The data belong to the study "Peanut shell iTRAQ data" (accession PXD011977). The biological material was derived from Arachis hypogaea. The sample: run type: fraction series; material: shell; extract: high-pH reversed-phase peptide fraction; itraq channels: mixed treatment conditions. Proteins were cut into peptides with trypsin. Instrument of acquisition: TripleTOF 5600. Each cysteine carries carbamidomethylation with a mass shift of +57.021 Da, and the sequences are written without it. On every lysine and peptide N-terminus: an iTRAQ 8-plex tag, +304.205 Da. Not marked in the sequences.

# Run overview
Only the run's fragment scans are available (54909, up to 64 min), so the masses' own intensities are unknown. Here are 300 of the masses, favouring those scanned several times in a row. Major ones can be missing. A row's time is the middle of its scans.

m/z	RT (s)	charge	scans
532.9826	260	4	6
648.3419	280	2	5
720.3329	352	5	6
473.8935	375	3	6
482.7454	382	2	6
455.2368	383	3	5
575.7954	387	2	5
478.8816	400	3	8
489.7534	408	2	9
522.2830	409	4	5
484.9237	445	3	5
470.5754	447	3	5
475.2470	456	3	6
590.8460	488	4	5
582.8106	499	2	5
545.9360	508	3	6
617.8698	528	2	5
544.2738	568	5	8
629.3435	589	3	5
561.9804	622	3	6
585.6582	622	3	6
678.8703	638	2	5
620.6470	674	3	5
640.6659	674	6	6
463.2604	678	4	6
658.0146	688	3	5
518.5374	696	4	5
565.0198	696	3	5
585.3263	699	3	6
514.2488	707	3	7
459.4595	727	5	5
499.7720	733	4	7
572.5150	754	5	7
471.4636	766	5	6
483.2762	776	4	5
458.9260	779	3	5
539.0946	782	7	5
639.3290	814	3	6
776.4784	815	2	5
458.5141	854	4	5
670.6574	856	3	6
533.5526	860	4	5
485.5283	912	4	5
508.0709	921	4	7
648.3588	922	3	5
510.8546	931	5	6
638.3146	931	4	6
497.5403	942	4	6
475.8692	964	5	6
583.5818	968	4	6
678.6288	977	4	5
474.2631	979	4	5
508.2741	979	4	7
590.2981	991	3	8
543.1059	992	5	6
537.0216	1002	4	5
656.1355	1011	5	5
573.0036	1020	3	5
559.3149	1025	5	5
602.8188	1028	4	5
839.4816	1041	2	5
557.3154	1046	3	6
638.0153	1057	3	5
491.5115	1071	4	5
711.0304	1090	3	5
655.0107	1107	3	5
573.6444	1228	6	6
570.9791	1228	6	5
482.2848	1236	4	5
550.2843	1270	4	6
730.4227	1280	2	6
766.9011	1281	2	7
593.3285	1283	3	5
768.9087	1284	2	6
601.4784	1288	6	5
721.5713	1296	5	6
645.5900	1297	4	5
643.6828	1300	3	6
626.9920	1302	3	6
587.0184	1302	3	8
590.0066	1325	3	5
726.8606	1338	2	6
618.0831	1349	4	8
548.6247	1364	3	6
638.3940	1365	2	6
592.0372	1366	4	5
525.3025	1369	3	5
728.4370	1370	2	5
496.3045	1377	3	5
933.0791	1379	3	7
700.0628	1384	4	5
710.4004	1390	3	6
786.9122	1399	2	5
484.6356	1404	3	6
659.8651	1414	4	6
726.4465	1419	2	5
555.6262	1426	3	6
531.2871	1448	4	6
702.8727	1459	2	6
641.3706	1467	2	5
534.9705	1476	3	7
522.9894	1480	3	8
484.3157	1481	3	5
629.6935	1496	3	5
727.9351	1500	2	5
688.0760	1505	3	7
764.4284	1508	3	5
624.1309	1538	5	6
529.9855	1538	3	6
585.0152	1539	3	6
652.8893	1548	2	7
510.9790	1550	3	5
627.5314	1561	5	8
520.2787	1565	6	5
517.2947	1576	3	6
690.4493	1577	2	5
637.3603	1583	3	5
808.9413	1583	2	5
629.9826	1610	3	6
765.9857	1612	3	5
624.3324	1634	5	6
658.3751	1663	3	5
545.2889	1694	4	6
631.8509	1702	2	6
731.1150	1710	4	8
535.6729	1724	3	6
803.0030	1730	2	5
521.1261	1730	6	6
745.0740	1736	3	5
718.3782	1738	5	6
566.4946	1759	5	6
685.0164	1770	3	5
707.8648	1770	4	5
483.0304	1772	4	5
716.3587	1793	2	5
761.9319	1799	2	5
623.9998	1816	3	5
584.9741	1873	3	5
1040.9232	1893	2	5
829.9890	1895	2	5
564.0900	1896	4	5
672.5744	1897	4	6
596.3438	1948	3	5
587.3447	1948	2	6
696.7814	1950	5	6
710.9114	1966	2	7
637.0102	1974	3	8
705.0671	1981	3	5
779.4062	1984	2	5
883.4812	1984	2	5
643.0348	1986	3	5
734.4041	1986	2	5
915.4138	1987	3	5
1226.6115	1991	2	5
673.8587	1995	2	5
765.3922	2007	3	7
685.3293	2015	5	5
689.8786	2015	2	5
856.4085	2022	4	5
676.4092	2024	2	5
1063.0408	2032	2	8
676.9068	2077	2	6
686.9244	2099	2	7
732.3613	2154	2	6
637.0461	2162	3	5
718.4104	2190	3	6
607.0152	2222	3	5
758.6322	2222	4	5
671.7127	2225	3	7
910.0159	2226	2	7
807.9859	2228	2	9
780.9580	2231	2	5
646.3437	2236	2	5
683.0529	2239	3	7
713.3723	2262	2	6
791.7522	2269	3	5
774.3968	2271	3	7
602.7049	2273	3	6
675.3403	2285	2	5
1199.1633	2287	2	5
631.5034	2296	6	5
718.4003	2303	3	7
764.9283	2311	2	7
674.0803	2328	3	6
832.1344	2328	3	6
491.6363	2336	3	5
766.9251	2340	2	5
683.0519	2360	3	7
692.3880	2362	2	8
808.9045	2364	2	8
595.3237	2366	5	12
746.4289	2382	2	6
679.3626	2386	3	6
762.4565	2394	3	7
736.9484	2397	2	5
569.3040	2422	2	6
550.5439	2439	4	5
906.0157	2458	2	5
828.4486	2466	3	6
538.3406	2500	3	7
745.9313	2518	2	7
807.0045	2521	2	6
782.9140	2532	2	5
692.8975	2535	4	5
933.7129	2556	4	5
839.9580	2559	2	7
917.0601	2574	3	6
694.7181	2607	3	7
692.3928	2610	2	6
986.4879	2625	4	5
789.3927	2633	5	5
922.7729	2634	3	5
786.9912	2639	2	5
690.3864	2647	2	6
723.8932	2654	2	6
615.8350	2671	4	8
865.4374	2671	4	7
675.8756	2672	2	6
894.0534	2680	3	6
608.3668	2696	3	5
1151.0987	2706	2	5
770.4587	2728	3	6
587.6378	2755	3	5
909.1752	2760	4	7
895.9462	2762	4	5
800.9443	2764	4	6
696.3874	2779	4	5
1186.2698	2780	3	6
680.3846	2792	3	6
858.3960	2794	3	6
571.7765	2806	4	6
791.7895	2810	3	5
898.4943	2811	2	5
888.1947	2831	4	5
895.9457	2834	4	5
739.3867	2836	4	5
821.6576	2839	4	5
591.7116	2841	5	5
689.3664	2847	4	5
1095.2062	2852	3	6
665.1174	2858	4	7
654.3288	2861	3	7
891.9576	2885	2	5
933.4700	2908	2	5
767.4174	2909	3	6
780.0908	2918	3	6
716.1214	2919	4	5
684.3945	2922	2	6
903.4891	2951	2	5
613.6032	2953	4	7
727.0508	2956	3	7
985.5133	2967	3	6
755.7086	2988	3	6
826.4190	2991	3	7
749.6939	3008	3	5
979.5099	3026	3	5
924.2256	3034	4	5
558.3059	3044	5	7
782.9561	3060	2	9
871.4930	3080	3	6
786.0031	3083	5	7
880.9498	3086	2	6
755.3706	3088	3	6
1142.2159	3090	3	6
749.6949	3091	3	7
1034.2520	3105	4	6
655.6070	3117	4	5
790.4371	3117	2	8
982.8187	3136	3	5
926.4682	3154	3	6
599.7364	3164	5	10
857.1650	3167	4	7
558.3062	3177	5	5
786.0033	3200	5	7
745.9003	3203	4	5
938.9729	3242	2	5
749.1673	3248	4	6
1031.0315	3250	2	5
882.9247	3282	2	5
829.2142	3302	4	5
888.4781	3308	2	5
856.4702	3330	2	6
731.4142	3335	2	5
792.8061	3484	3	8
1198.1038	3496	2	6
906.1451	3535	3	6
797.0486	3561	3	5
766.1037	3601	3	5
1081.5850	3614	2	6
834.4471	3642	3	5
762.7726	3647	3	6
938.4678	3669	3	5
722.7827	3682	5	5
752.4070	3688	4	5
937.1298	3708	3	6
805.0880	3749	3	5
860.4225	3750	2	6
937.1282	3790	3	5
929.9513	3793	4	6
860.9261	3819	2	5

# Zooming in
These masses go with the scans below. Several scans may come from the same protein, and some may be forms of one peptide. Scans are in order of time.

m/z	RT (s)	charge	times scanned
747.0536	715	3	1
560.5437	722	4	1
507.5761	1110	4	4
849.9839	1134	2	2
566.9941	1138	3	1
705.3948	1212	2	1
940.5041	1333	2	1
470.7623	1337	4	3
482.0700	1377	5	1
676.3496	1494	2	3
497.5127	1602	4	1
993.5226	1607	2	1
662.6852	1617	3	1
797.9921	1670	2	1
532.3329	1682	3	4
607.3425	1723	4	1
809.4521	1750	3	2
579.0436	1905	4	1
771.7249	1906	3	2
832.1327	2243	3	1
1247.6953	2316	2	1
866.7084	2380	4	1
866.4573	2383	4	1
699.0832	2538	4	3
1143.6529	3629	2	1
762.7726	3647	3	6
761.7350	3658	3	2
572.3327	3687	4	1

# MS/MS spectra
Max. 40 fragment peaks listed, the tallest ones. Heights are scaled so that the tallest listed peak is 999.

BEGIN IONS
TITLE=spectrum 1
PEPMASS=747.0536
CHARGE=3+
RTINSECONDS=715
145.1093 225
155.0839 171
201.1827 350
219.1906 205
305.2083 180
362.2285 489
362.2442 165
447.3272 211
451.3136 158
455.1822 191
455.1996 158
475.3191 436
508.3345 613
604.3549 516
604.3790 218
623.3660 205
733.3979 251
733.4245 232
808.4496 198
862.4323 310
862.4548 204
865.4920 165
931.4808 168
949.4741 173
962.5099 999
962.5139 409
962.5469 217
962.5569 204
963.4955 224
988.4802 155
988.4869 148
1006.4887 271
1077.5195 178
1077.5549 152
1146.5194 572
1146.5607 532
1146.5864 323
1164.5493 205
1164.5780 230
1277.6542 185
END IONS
Ranked matches:
1) GIEEESGASLPGGQDGK (99%)
From: Histone deacetylase (Ahy_A01g002210, A0A445EQI2)
Identified fragments: cleaved tag (305.2083), b1 (362.2285), a2 (447.3272), y1 (451.3136), internal-PGGQD (455.1822), b2 (475.3191), y2 (508.3345), b3 (604.3549), y3 (623.3660), b4 (733.3979), y4-H2O (733.4245), y5 (808.4496), b5 (862.4548), b6-H2O (931.4808), b6 (949.4741), y7 (962.5139), b7-H2O (988.4869), b7 (1006.4887), b8 (1077.5195), b9-H2O (1146.5607), b9 (1164.5780), b10 (1277.6542)

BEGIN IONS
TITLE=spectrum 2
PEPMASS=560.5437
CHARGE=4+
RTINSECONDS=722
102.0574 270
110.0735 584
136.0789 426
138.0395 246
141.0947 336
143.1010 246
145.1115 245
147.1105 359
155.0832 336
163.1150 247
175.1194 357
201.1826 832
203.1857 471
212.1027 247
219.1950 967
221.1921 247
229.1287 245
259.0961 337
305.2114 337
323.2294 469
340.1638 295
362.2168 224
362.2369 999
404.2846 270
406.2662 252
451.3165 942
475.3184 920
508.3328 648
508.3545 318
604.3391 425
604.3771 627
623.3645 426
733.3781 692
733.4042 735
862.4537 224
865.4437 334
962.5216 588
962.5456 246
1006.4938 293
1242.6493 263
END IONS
Same neutral mass as scan 1, at another charge and at about the same time. Recurring here: that scan's b2, b4, b5, b7, y1, y2, y3 and y7.
Ranked matches:
1) GIEEESGASLPGGQDGK (99%)
From: Histone deacetylase (Ahy_A01g002210, A0A445EQI2)
Identified fragments: internal-PGG (212.1027), cleaved tag (305.2114), internal-PGGQ (340.1638), b1 (362.2369), y1 (451.3165), b2 (475.3184), y2 (508.3328), y3 (623.3645), b4 (733.4042), b5 (862.4537), y7 (962.5216), b7 (1006.4938)

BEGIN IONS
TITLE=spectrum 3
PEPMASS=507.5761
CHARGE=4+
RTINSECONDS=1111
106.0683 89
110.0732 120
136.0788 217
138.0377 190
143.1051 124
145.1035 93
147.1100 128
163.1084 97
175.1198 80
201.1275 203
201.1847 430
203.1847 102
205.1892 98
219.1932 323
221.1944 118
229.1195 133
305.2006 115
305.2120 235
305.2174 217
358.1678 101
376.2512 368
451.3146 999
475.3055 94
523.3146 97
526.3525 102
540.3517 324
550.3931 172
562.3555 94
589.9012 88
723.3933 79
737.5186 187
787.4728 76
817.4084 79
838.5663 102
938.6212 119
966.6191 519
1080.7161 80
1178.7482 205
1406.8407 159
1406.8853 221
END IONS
Ranked matches:
1) KTQLVLDAVK (65%)
2) KTQLVIDAVK (15%)
3) KTQIVLDAVK (15%)
The sequence fits with Ile and with Leu.
From: Uncharacterized protein (Ahy_A05g021782, A0A445CYB3)
Identified fragments (first sequence): internal-LD (229.1195), cleaved tag (305.2120), y1 (451.3146), b3-NH3++ (475.3055), b4++ (540.3517), y2 (550.3931), b5++ (589.9012), b1 (737.5186), b2 (838.5663), a3 (938.6212), b3 (966.6191), b5 (1178.7482), b7 (1406.8853)

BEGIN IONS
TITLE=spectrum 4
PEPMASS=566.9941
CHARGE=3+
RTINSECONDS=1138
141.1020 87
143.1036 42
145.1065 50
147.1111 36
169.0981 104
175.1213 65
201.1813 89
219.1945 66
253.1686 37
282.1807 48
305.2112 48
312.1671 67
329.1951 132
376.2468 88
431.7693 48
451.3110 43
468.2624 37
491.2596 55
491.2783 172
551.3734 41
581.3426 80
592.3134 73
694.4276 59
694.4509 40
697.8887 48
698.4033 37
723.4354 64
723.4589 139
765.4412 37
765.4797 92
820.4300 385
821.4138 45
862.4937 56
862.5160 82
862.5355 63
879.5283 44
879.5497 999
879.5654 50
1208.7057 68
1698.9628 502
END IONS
Ranked matches:
1) ADTLDPALLRPGR (99%)
From: 26S proteasome regulatory subunit 6B homolog (Ahy_A01g003134, A0A445ESM3)
Identified fragments: internal-PA-CO (141.1020), internal-PA (169.0981), y1 (175.1213), internal-PAL (282.1807), cleaved tag (305.2112), y3-NH3 (312.1671), y3 (329.1951), b1 (376.2468), y8-NH3++ (431.7693), y4-NH3 (468.2624), b2 (491.2783), y5-NH3 (581.3426), b3 (592.3134), y6-NH3 (694.4276), y7-NH3 (765.4797), b5 (820.4300), y8-NH3 (862.5160), y8 (879.5497), y11 (1208.7057)

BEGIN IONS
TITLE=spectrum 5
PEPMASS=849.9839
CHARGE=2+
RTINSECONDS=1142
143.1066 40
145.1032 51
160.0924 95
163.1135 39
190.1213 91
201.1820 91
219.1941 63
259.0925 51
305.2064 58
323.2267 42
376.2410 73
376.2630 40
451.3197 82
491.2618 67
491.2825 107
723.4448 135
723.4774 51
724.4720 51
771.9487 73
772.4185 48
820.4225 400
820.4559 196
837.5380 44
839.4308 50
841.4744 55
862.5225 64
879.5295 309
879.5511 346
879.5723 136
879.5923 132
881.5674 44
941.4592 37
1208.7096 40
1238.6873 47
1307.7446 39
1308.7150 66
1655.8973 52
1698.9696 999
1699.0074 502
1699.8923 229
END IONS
The same neutral mass as scan 4, at another charge and at about the same time. Recurring here: scan 4's b2, b5, y8 and y11.
Ranked matches:
1) ADTLDPALLRPGR (60%)
From: 26S proteasome regulatory subunit 6B homolog (Ahy_A01g003134, A0A445ESM3), if the peptide is right
Identified fragments: b2 (491.2825), b5 (820.4225), parent-NH3++ (841.4744), y8-NH3 (862.5225), y8 (879.5511), y11 (1208.7096), parent (1698.9696)

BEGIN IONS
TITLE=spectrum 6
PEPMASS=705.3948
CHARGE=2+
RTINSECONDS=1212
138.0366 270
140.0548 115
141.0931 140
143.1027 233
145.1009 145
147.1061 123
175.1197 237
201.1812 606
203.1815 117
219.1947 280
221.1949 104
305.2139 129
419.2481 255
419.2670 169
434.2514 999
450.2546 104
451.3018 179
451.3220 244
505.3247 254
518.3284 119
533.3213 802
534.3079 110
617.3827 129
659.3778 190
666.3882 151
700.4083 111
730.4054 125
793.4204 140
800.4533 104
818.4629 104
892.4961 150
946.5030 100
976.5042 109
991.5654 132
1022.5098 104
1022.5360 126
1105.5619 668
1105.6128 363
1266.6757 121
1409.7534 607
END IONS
Ranked matches:
1) NVVTLEFQR (90%)
From: Uncharacterized protein (Ahy_B05g073787, A0A444YWZ4)
Identified fragments: y1 (175.1197), cleaved tag (305.2139), b1 (419.2481), y3 (450.2546), b2 (518.3284), b3 (617.3827), y6 (793.4204), y7 (892.4961), y8 (991.5654)

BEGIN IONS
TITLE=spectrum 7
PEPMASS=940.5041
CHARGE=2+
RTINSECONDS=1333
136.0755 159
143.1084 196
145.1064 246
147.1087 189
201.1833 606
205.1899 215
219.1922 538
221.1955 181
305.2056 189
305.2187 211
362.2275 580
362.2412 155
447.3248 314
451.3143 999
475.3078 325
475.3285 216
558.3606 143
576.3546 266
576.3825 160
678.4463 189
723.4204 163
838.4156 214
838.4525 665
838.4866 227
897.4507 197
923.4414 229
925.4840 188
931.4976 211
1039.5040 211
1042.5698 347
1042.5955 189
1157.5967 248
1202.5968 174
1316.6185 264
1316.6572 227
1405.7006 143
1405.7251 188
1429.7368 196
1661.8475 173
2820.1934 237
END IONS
Ranked matches:
1) GLTFDSGGYNIK (99%)
From: Cytosol aminopeptidase domain-containing protein (Ahy_A01g001368, A0A445EN18)
Identified fragments: immonium Y (136.0755), b1 (362.2275), a2 (447.3248), y1 (451.3143), b2 (475.3078), b3-H2O (558.3606), b3 (576.3546), y3 (678.4463), b4 (723.4204), b5 (838.4525), b6 (925.4840), parent-H2O++ (931.4976), y7 (1042.5955), y8 (1157.5967), b9 (1202.5968), b10 (1316.6572), y10 (1405.7251), b11 (1429.7368)

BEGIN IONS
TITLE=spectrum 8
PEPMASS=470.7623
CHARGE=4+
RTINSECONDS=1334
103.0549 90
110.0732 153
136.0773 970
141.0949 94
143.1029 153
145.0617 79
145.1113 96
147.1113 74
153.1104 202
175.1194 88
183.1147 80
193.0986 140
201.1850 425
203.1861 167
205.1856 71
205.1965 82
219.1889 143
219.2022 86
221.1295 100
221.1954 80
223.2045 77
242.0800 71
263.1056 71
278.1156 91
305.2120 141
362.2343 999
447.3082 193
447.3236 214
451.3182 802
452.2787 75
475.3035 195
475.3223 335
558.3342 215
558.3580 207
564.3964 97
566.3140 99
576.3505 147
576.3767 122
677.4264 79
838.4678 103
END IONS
Same neutral mass as scan 7, at another charge and at about the same time. Shared peaks include scan 7's b1, b5 and y1.
Ranked matches:
1) GLTFDSGGYNIK (99%)
From: Cytosol aminopeptidase domain-containing protein (Ahy_A01g001368, A0A445EN18)
Identified fragments: immonium Y (136.0773), internal-SG (145.0617), internal-FD (263.1056), internal-YN (278.1156), cleaved tag (305.2120), b1 (362.2343), a2 (447.3236), y1 (451.3182), b2 (475.3223), b3-H2O (558.3580), y2 (564.3964), b3 (576.3767), b5 (838.4678)

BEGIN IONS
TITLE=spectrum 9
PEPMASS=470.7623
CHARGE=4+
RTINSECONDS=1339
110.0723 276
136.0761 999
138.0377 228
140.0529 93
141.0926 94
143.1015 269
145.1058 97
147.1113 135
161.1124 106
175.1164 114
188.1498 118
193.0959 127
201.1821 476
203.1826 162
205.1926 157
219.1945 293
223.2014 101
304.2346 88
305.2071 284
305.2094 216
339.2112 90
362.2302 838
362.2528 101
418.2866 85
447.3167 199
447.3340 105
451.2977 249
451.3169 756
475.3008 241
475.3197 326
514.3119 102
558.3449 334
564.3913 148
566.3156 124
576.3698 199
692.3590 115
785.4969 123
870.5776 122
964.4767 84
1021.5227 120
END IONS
The same precursor as scan 8 and at about the same time. The peaks in common include scan 8's b1, b2, b3, y1 and y2.
Ranked matches:
1) GLTFDSGGYNIK (90%)
From: Cytosol aminopeptidase domain-containing protein (Ahy_A01g001368, A0A445EN18)
Identified fragments: immonium Y (136.0761), cleaved tag (305.2094), b1 (362.2302), a2 (447.3167), y1 (451.3169), b2 (475.3197), b3-H2O (558.3449), y2 (564.3913), b3 (576.3698), b8-H2O (1021.5227)

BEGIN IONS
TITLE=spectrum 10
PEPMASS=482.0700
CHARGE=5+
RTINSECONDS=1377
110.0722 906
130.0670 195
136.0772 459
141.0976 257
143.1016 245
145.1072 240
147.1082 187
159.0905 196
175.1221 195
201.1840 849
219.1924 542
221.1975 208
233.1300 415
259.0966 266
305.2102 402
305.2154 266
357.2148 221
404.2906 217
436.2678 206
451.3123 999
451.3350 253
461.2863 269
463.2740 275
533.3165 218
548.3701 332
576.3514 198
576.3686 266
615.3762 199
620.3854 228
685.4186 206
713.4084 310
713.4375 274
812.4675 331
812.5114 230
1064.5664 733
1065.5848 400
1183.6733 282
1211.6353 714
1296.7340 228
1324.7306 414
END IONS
Ranked matches:
1) GTLHVHDFIIPYEEK (95%)
From: Uncharacterized protein (Ahy_A05g021782, A0A445CYB3)
Identified fragments: immonium H (110.0722), immonium Y (136.0772), cleaved tag (305.2102), b4++ (357.2148), y1 (451.3123), b2 (463.2740), a3 (548.3701), b3 (576.3686), b4 (713.4375), b7 (1064.5664), y6-NH3 (1065.5848), b8 (1211.6353), a9 (1296.7340), b9 (1324.7306)

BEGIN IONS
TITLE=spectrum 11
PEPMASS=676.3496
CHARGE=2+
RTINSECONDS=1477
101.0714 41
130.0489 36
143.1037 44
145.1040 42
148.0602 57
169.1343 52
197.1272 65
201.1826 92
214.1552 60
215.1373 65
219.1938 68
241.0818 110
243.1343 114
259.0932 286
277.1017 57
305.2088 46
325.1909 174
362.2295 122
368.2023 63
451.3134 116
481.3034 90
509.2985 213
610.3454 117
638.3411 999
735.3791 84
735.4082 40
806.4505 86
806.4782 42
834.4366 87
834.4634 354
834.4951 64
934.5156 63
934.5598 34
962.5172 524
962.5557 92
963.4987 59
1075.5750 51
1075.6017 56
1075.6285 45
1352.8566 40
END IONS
Ranked matches:
1) GFEPVQIEE (99%)
From: Uncharacterized protein (Ahy_A05g021782, A0A445CYB3)
Identified fragments: immonium Q (101.0714), y1-H2O (130.0489), y1 (148.0602), internal-PV-CO (169.1343), internal-PV (197.1272), internal-IE-CO (215.1373), internal-IE (243.1343), y2-H2O (259.0932), y2 (277.1017), cleaved tag (305.2088), b1 (362.2295), a2 (481.3034), b2 (509.2985), a3 (610.3454), b3 (638.3411), b5 (834.4634), b6 (962.5172), b7 (1075.6017)

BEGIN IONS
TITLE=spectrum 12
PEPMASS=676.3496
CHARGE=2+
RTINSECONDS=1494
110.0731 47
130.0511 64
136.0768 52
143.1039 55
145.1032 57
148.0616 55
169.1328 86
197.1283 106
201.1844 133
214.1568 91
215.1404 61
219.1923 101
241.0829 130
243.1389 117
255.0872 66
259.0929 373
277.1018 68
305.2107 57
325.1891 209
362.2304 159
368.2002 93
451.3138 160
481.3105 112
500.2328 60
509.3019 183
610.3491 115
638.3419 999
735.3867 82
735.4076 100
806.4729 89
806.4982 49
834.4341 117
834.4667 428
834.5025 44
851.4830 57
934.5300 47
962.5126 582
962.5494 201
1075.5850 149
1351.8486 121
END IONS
Same precursor as scan 11 and at about the same time. Recurring here: that scan's b1, b2, b3, b5, b6, y1 and y2.
Ranked matches:
1) GFEPVQIEE (99%)
From: Uncharacterized protein (Ahy_A05g021782, A0A445CYB3)
Identified fragments: y1-H2O (130.0511), y1 (148.0616), internal-PV-CO (169.1328), internal-PV (197.1283), y2-H2O (259.0929), y2 (277.1018), cleaved tag (305.2107), b1 (362.2304), a2 (481.3105), y4-H2O (500.2328), b2 (509.3019), a3 (610.3491), b3 (638.3419), b4 (735.4076), a5 (806.4729), b5 (834.4667), a6 (934.5300), b6 (962.5126)

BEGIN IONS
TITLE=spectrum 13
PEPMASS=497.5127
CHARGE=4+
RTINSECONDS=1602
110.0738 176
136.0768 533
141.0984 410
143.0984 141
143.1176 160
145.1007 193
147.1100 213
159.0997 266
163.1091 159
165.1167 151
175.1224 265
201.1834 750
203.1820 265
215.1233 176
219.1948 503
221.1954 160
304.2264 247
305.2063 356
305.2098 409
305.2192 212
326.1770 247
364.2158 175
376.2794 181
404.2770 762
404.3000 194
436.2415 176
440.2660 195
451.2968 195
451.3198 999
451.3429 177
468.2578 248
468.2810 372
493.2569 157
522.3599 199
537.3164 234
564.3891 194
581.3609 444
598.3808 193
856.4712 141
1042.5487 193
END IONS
Ranked matches:
1) YLFQEGVCYAK at M+1 (95%)
From: Plectin/eS10 N-terminal domain-containing protein (Ahy_A03g012680, A0A445DU58)
Identified fragments: immonium Y (136.0768), y1 (451.3198), b1 (468.2810), y2 (522.3599), b2 (581.3609), b4 (856.4712), b6 (1042.5487)

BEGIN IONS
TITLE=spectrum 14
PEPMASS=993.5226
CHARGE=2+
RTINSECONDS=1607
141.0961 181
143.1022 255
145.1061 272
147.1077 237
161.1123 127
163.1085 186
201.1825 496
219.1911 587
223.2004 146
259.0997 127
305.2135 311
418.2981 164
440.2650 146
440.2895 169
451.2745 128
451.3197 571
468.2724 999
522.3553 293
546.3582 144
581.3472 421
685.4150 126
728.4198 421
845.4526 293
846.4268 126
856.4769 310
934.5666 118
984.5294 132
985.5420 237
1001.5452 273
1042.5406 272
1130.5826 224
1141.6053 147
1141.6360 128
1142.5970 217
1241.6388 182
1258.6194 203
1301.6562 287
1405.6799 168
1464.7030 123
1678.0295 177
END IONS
Ranked matches:
1) YLFQEGVCYAK (99%)
From: Plectin/eS10 N-terminal domain-containing protein (Ahy_A03g012680, A0A445DU58)
Identified fragments: cleaved tag (305.2135), a1 (440.2895), y1 (451.3197), b1 (468.2724), y2 (522.3553), b2 (581.3472), y3 (685.4150), b3 (728.4198), y4 (845.4526), b4 (856.4769), parent-H2O++ (984.5294), b5 (985.5420), y6 (1001.5452), b6 (1042.5406), y7 (1130.5826), b7 (1141.6053), y8 (1258.6194), b8 (1301.6562), y9 (1405.6799), b9 (1464.7030)

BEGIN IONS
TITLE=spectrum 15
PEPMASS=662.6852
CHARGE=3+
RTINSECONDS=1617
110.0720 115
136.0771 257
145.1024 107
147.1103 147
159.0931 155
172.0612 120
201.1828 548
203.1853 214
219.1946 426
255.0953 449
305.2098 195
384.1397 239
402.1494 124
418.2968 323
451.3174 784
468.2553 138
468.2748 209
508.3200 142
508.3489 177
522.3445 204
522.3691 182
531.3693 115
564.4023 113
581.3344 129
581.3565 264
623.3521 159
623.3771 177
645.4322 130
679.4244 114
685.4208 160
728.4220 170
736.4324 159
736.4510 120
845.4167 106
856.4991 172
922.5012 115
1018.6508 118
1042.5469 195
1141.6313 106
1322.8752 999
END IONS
Same neutral mass as scan 14, in a different charge state and at about the same time. The peaks in common include scan 14's b1, b2, b3, b6, y1 and y3.
Ranked matches:
1) YLFQEGVCYAK (99%)
From: Plectin/eS10 N-terminal domain-containing protein (Ahy_A03g012680, A0A445DU58)
Identified fragments: immonium Y (136.0771), cleaved tag (305.2098), y1 (451.3174), b1 (468.2748), b2 (581.3565), y3 (685.4208), b3 (728.4220), b4 (856.4991), b6 (1042.5469), b7 (1141.6313)

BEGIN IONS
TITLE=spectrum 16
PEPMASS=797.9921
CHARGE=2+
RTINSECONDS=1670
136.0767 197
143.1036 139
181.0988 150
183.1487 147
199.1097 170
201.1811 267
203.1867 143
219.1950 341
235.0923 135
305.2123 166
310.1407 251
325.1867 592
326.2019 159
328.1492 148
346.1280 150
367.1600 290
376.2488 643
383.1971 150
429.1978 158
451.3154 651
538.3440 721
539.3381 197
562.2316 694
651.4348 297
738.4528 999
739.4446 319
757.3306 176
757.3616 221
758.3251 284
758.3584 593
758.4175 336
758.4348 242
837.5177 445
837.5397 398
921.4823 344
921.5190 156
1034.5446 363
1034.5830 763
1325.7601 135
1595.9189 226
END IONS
Ranked matches:
1) TQLVLDAVK (40%)
2) PLLTQSLSK (15%)
3) TQLVIDAVK (10%)
4) TQIVLDAVK (10%)
From: Uncharacterized protein (Ahy_A05g021782, A0A445CYB3), if the peptide is right
Identified fragments (first sequence): cleaved tag (305.2123), y1 (451.3154)

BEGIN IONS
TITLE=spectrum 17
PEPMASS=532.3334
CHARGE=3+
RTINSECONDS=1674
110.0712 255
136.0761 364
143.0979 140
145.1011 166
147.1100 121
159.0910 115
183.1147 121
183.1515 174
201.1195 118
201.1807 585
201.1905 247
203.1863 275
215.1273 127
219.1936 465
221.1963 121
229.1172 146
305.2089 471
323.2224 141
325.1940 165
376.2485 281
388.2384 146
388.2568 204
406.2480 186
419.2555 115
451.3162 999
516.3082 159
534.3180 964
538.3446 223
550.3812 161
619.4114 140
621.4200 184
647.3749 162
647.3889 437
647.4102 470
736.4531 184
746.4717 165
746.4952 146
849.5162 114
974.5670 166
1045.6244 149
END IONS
Ranked matches:
1) TQLVLDAVK (65%)
2) TQLVIDAVK (15%)
3) TQIVLDAVK (15%)
The sequence fits with Ile and with Leu.
From: Uncharacterized protein (Ahy_A05g021782, A0A445CYB3)
Identified fragments (first sequence): y1 (451.3162), b2-H2O (516.3082), b2 (534.3180), y2 (550.3812), a3 (619.4114), y3 (621.4200), b3 (647.4102), y4 (736.4531), b4 (746.4717), b6 (974.5670), b7 (1045.6244)

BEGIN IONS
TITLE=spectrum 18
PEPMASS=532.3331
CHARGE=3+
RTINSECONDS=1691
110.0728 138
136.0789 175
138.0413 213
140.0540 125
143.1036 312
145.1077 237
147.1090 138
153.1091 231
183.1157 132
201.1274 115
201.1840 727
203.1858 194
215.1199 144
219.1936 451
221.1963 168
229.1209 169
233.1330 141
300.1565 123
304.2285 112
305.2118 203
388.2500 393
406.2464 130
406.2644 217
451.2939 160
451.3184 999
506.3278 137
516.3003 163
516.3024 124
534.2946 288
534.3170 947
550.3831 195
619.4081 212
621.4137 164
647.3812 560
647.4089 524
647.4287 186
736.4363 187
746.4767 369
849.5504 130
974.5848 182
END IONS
Ranked matches:
1) TQLVLDAVK (65%)
2) TQLVIDAVK (15%)
3) TQIVLDAVK (15%)
The sequence fits with Ile and with Leu.
From: Uncharacterized protein (Ahy_A05g021782, A0A445CYB3)
Identified fragments (first sequence): internal-LD (229.1209), internal-LDA (300.1565), cleaved tag (305.2118), b1 (406.2644), y1 (451.3184), a2 (506.3278), b2-H2O (516.3024), b2 (534.3170), y2 (550.3831), a3 (619.4081), y3 (621.4137), b3 (647.4089), y4 (736.4363), b4 (746.4767), y5 (849.5504), b6 (974.5848)

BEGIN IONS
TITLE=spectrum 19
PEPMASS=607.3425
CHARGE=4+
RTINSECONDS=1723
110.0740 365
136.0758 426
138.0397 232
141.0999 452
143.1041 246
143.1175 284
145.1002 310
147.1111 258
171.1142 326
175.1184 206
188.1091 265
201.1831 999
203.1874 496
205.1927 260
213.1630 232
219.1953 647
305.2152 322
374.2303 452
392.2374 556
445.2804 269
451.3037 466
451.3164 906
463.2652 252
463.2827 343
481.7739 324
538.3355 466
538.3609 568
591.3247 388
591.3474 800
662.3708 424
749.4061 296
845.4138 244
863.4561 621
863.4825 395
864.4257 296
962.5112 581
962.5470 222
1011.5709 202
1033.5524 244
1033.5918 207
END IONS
Ranked matches:
1) SAQASNVAVVLASSEGLSK (99%)
From: Cytosol aminopeptidase domain-containing protein (Ahy_A01g001368, A0A445EN18)
Identified fragments: b1 (392.2374), y1 (451.3164), b2 (463.2827), y2 (538.3609), b3 (591.3474), b4 (662.3708), b5 (749.4061), b6 (863.4561), b7 (962.5112), y7 (1011.5709), b8 (1033.5524)

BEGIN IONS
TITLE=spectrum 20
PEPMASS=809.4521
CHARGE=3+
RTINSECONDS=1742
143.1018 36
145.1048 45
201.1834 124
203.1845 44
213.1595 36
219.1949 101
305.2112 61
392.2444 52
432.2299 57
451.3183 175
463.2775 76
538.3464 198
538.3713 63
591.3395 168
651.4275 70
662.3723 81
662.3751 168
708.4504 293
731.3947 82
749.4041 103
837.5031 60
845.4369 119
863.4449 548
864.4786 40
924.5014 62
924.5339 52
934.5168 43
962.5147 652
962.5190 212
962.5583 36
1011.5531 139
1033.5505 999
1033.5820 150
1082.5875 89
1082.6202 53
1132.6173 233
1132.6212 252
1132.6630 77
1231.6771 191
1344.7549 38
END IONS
The same neutral mass as scan 19, at another charge and at about the same time. The peaks in common include scan 19's b3, b4, b5, b6, b7, b8, y1 and y7.
Ranked matches:
1) SAQASNVAVVLASSEGLSK (99%)
From: Cytosol aminopeptidase domain-containing protein (Ahy_A01g001368, A0A445EN18)
Identified fragments: internal-VL (213.1595), cleaved tag (305.2112), b1 (392.2444), y1 (451.3183), b2 (463.2775), y2 (538.3464), b3 (591.3395), y3 (651.4275), b4 (662.3751), y4 (708.4504), b5-H2O (731.3947), b5 (749.4041), y5 (837.5031), b6-H2O (845.4369), b6 (863.4449), y6 (924.5339), a7 (934.5168), b7 (962.5190), y7 (1011.5531), b8 (1033.5505), y8 (1082.5875), b9 (1132.6212), b10 (1231.6771), b11 (1344.7549)

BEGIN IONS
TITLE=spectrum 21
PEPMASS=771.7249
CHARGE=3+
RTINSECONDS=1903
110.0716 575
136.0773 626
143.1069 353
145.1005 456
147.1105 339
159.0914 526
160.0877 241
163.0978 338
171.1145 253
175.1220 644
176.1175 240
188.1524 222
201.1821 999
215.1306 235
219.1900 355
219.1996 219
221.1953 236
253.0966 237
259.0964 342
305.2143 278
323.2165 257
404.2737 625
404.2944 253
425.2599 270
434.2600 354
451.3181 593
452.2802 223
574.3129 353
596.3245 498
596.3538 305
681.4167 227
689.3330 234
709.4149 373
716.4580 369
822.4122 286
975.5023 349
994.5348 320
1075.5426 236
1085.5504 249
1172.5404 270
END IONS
Ranked matches:
1) VVVNYDFPTGVEDYVHR (90%)
From: RNA helicase (Ahy_A05g023454, A0A445D3E6)
Identified fragments: immonium H (110.0716), immonium Y (136.0773), y1 (175.1220), b1 (404.2737), y4 (574.3129), y5 (689.3330), b4 (716.4580), b6 (994.5348)

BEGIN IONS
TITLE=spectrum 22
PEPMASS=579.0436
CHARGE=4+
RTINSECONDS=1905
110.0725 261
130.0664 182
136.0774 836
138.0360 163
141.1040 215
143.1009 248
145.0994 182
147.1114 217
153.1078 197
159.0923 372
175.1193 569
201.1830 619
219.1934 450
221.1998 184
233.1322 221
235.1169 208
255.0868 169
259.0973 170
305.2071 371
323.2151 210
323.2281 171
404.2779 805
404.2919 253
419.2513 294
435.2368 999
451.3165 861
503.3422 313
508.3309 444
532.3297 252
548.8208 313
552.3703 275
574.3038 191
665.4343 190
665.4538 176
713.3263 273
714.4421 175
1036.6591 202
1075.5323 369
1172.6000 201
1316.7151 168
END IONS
The same neutral mass as scan 21, in a different charge state and at about the same time. Shared peaks include that scan's b1, y1 and y4.
Ranked matches:
1) VVVNYDFPTGVEDYVHR (90%)
From: RNA helicase (Ahy_A05g023454, A0A445D3E6)
Identified fragments: immonium H (110.0725), immonium Y (136.0774), y1 (175.1193), b1 (404.2779), b2 (503.3422), y4 (574.3038), y9 (1075.5323)

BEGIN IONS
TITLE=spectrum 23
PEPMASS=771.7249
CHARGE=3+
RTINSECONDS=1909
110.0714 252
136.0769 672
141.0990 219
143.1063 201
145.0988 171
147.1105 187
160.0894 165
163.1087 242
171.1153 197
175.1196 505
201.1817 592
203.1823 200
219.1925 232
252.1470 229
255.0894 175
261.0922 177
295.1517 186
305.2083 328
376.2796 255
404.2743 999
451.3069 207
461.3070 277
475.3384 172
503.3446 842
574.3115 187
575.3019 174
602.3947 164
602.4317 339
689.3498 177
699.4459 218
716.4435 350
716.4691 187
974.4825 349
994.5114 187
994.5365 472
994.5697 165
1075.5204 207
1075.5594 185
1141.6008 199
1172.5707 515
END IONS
The same precursor as scan 21 and at about the same time. The peaks in common include scan 21's b1, b4, b6, y1, y4 and y5.
Ranked matches:
1) VVVNYDFPTGVEDYVHR (99%)
From: RNA helicase (Ahy_A05g023454, A0A445D3E6)
Identified fragments: immonium H (110.0714), immonium Y (136.0769), y1 (175.1196), y2-NH3 (295.1517), a1 (376.2796), b1 (404.2743), b2 (503.3446), y4 (574.3115), y5 (689.3498), b4-NH3 (699.4459), b4 (716.4691), y8 (974.4825), b6 (994.5365), y9 (1075.5204), b7 (1141.6008), y10 (1172.5707)

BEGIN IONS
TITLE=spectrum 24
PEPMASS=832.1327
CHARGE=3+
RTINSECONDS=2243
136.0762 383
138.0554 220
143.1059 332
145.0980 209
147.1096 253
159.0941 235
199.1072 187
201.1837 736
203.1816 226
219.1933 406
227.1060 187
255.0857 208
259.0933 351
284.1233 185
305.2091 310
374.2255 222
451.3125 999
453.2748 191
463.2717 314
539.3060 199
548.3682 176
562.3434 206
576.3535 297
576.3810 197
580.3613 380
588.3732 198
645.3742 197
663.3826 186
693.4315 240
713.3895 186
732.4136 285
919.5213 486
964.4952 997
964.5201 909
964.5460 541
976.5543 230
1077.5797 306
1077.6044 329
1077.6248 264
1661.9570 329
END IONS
Ranked matches:
1) SALSSVDIIGLGTGPELEK (90%)
From: Cytosol aminopeptidase domain-containing protein (Ahy_A01g001368, A0A445EN18)
Identified fragments: internal-GPE (284.1233), cleaved tag (305.2091), y1 (451.3125), y7++ (539.3060), a3 (548.3682), y2-H2O (562.3434), y2 (580.3613), b4-H2O (645.3742), y3 (693.4315), b5-H2O (732.4136), b7 (964.5201), y6 (976.5543), b8 (1077.6044)

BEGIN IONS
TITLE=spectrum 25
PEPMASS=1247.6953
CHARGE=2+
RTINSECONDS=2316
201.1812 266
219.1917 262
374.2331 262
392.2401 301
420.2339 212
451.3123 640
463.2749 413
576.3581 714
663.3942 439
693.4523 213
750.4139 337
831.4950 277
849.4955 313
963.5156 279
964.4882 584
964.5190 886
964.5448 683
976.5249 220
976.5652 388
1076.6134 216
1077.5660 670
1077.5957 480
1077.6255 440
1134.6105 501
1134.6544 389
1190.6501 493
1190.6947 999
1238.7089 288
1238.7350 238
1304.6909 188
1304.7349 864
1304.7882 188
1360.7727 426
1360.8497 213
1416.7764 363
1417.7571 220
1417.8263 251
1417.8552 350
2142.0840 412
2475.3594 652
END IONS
The same neutral mass as scan 24, at another charge. Shared peaks include scan 24's b7, b8, y1 and y6.
Ranked matches:
1) SALSSVDIIGLGTGPELEK (99%)
From: Cytosol aminopeptidase domain-containing protein (Ahy_A01g001368, A0A445EN18)
Identified fragments: b1 (392.2401), y1 (451.3123), b2 (463.2749), b3 (576.3581), b4 (663.3942), y3 (693.4523), b5 (750.4139), b6-H2O (831.4950), b6 (849.4955), b7 (964.5190), y6 (976.5652), b8 (1077.5957), y8 (1134.6105), b9 (1190.6947), parent-H2O++ (1238.7089), y10 (1304.7349), b11 (1360.7727), b12 (1417.8263)

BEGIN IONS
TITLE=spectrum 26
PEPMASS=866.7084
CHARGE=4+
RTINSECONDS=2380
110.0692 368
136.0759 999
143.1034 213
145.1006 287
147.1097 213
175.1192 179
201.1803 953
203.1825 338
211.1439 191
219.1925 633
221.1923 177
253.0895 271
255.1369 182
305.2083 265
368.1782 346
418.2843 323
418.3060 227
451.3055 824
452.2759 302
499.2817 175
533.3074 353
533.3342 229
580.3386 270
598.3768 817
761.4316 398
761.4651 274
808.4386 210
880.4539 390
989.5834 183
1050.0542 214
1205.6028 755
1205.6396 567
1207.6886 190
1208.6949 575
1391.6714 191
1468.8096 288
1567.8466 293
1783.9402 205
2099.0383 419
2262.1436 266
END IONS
Ranked matches:
1) LDEGGKPYVTDNSNYIVDLYFK at M+1 (60%)
From: ribose-5-phosphate isomerase (Ahy_A06g027501, A0A445CNX2), if the peptide is right
Identified fragments: immonium Y (136.0759), cleaved tag (305.2083), b2 (533.3342), y2 (598.3768), y3 (761.4651), b14++ (1050.0542), b6 (1208.6949), b8 (1468.8096), b11 (1783.9402), b14 (2099.0383), b15 (2262.1436)

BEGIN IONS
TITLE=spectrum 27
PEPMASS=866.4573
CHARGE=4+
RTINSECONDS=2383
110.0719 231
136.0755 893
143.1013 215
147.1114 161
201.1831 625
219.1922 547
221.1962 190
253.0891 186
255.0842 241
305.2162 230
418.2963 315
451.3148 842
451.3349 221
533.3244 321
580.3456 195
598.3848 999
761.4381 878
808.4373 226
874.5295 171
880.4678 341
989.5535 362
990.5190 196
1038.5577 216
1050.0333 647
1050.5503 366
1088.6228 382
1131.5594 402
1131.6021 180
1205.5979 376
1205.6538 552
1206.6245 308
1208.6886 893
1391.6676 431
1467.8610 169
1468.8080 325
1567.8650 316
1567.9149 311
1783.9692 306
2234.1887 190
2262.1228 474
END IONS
Ranked matches:
1) LDEGGKPYVTDNSNYIVDLYFK (99%)
From: ribose-5-phosphate isomerase (Ahy_A06g027501, A0A445CNX2)
Identified fragments: immonium Y (136.0755), b1 (418.2963), y1 (451.3148), b2 (533.3244), y2 (598.3848), y3 (761.4381), y4 (874.5295), y5 (989.5535), b14++ (1050.0333), y6 (1088.6228), b15++ (1131.5594), b6 (1208.6886), b8 (1468.8080), b9 (1567.9149), b11 (1783.9692), b15 (2262.1228)

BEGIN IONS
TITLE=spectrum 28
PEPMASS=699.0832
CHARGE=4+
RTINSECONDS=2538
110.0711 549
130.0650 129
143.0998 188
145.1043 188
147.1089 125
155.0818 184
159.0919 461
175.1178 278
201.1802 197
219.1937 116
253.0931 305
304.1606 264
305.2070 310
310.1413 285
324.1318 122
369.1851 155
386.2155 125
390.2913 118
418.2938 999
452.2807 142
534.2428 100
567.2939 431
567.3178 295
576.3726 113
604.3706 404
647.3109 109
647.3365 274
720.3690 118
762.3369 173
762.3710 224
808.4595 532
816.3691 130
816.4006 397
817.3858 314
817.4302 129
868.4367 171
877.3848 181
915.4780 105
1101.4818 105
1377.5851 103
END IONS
Ranked matches:
1) IWFGIATAHDFESHDDITEER (99%)
From: photosystem I (Ahy_A08g038877, A0A445BUL7)
Identified fragments: immonium H (110.0711), immonium W (159.0919), y1 (175.1178), internal-HD (253.0931), y2 (304.1606), b1 (418.2938), y4 (534.2428), a2 (576.3726), b2 (604.3706), y5 (647.3365), y6 (762.3710), b4 (808.4595), y7 (877.3848), y9 (1101.4818), y11 (1377.5851)

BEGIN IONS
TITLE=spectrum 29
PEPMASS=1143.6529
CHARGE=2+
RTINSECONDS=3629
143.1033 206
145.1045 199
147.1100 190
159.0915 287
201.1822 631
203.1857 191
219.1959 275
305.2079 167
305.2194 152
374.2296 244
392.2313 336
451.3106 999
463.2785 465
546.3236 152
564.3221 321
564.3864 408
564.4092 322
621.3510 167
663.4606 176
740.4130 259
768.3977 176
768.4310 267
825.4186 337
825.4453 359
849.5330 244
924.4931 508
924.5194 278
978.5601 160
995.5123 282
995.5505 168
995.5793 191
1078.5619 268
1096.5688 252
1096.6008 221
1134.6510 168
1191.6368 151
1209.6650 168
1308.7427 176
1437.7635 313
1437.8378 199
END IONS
Ranked matches:
1) SATGFGVATLVEWVLK (99%)
From: Cytosol aminopeptidase domain-containing protein (Ahy_A01g001368, A0A445EN18)
Identified fragments: immonium W (159.0915), y1 (451.3106), b2 (463.2785), b3-H2O (546.3236), b3 (564.3221), y2 (564.4092), b4 (621.3510), y3 (663.4606), b5 (768.4310), b6 (825.4453), y4 (849.5330), b7 (924.5194), b8 (995.5505), b9-H2O (1078.5619), b9 (1096.6008), parent-H2O++ (1134.6510), b10 (1209.6650), b11 (1308.7427), b12 (1437.7635)

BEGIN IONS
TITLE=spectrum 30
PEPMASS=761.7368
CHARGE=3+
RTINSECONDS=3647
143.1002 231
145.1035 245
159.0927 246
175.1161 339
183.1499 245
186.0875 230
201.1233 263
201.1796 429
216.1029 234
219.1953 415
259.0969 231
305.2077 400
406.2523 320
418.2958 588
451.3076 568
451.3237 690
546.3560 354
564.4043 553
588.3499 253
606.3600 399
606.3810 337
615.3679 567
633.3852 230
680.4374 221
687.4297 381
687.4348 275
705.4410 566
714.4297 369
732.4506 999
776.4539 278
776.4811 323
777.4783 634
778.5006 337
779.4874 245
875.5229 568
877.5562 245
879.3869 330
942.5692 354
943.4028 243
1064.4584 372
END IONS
Ranked matches:
1) IQSVPLVIGQFMEM(+15.99)VDR at M+1 (40%)
2) IQSVPLVIGQFM(+15.99)EMVDR at M+1 (30%)
Same sequence; the site is what is uncertain.
From: 26S proteasome regulatory subunit 6B homolog (Ahy_A01g003134, A0A445ESM3), if the peptide is right
Identified fragments (first sequence): y1 (175.1161), b1 (418.2958), b2 (546.3560), b3-H2O (615.3679), b3 (633.3852), b4 (732.4506), y7 (943.4028)

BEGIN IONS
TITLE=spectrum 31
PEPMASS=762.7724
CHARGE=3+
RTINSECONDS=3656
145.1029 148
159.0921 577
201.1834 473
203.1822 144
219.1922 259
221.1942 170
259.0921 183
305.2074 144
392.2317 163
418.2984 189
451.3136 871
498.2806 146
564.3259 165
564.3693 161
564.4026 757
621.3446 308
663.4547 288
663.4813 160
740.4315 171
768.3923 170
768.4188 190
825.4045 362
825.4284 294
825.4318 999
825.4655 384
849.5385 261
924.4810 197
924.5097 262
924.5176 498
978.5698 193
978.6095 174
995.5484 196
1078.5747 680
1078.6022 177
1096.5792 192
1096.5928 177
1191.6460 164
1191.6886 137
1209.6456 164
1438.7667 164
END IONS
The same neutral mass as scan 29, at another charge and at about the same time. Recurring here: scan 29's b5, b6, b7, b8, b9, y1, y2 and y4.
Ranked matches:
1) SATGFGVATLVEWVLK (99%)
From: Cytosol aminopeptidase domain-containing protein (Ahy_A01g001368, A0A445EN18)
Identified fragments: immonium W (159.0921), y1 (451.3136), b3 (564.3259), y2 (564.4026), b4 (621.3446), y3 (663.4813), b5 (768.4188), b6 (825.4318), y4 (849.5385), b7 (924.5097), y5 (978.6095), b8 (995.5484), b9-H2O (1078.5747), b9 (1096.5928), b10-H2O (1191.6886)

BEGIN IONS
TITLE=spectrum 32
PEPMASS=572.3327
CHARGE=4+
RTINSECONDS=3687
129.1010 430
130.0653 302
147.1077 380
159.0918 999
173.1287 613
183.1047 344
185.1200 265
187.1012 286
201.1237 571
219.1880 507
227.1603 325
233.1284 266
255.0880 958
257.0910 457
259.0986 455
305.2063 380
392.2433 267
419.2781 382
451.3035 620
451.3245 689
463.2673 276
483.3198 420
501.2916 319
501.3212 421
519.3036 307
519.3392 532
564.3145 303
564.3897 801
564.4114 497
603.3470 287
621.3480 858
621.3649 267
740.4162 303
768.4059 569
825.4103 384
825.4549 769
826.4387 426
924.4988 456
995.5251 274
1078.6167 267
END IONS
The same neutral mass as scan 31, in a different charge state. Recurring here: scan 31's b4, b5, b7, y1 and y2.
Ranked matches:
1) SATGFGVATLVEWVLK (90%)
From: Cytosol aminopeptidase domain-containing protein (Ahy_A01g001368, A0A445EN18)
Identified fragments: immonium W (159.0918), b1 (392.2433), y1 (451.3245), y2 (564.4114), b4-H2O (603.3470), b4 (621.3480), b5 (768.4059), b6 (825.4549), b7 (924.4988)

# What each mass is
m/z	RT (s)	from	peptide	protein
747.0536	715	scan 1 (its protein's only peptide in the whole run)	GIEEESGASLPGGQDGK	Histone deacetylase (A0A445EQI2) (rests on one peptide)
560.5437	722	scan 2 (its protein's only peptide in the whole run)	GIEEESGASLPGGQDGK	Histone deacetylase (A0A445EQI2) (rests on one peptide)
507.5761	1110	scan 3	KTQLVLDAVK (I or L uncertain)	Uncharacterized protein (A0A445CYB3)
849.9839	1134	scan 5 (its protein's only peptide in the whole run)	ADTLDPALLRPGR (uncertain)	26S proteasome regulatory subunit 6B homolog (A0A445ESM3), if the peptide is right (rests on one peptide)
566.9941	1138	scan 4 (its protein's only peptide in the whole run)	ADTLDPALLRPGR	26S proteasome regulatory subunit 6B homolog (A0A445ESM3) (rests on one peptide)
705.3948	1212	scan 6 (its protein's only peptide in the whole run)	NVVTLEFQR	Uncharacterized protein (A0A444YWZ4) (rests on one peptide)
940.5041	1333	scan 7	GLTFDSGGYNIK	Cytosol aminopeptidase domain-containing protein (A0A445EN18)
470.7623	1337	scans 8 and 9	GLTFDSGGYNIK	Cytosol aminopeptidase domain-containing protein (A0A445EN18)
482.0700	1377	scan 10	GTLHVHDFIIPYEEK	Uncharacterized protein (A0A445CYB3)
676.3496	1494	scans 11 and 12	GFEPVQIEE	Uncharacterized protein (A0A445CYB3)
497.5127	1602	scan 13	YLFQEGVCYAK at M+1	Plectin/eS10 N-terminal domain-containing protein (A0A445DU58)
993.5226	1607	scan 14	YLFQEGVCYAK	Plectin/eS10 N-terminal domain-containing protein (A0A445DU58)
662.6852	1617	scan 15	YLFQEGVCYAK	Plectin/eS10 N-terminal domain-containing protein (A0A445DU58)
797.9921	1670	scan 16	TQLVLDAVK (only a guess)	Uncharacterized protein (A0A445CYB3), if the peptide is right
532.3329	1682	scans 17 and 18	TQLVLDAVK (I or L uncertain)	Uncharacterized protein (A0A445CYB3)
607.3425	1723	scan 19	SAQASNVAVVLASSEGLSK	Cytosol aminopeptidase domain-containing protein (A0A445EN18)
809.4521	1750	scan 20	SAQASNVAVVLASSEGLSK	Cytosol aminopeptidase domain-containing protein (A0A445EN18)
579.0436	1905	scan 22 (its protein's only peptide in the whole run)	VVVNYDFPTGVEDYVHR	RNA helicase (A0A445D3E6) (rests on one peptide)
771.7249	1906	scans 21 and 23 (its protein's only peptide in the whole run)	VVVNYDFPTGVEDYVHR	RNA helicase (A0A445D3E6) (rests on one peptide)
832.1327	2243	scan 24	SALSSVDIIGLGTGPELEK	Cytosol aminopeptidase domain-containing protein (A0A445EN18)
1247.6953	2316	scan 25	SALSSVDIIGLGTGPELEK	Cytosol aminopeptidase domain-containing protein (A0A445EN18)
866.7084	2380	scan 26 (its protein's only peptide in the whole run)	LDEGGKPYVTDNSNYIVDLYFK at M+1 (uncertain)	ribose-5-phosphate isomerase (A0A445CNX2), if the peptide is right (rests on one peptide)
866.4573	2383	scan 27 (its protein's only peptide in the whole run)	LDEGGKPYVTDNSNYIVDLYFK	ribose-5-phosphate isomerase (A0A445CNX2) (rests on one peptide)
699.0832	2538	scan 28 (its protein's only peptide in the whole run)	IWFGIATAHDFESHDDITEER	photosystem I (A0A445BUL7) (rests on one peptide)
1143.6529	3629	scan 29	SATGFGVATLVEWVLK	Cytosol aminopeptidase domain-containing protein (A0A445EN18)
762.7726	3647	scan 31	SATGFGVATLVEWVLK	Cytosol aminopeptidase domain-containing protein (A0A445EN18)
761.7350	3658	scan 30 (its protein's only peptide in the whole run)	IQSVPLVIGQFMEM(+15.99)VDR at M+1 (only a guess)	26S proteasome regulatory subunit 6B homolog (A0A445ESM3), if the peptide is right (rests on one peptide)
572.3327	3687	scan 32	SATGFGVATLVEWVLK	Cytosol aminopeptidase domain-containing protein (A0A445EN18)

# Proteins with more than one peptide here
- Scans 3, 10, 11, 12, 17 and 18: 4 peptides of Uncharacterized protein (Ahy_A05g021782, A0A445CYB3). These scans cover residues 258-272, 338-347 and 353-361 of its 361 residues. Scan 16 may belong here too.
- Scans 7, 8, 9, 19, 20, 24, 25, 29, 31 and 32: 4 peptides of Cytosol aminopeptidase domain-containing protein (Ahy_A01g001368, A0A445EN18). These scans cover residues 178-196, 227-245, 344-355 and 556-571 of its 576 residues.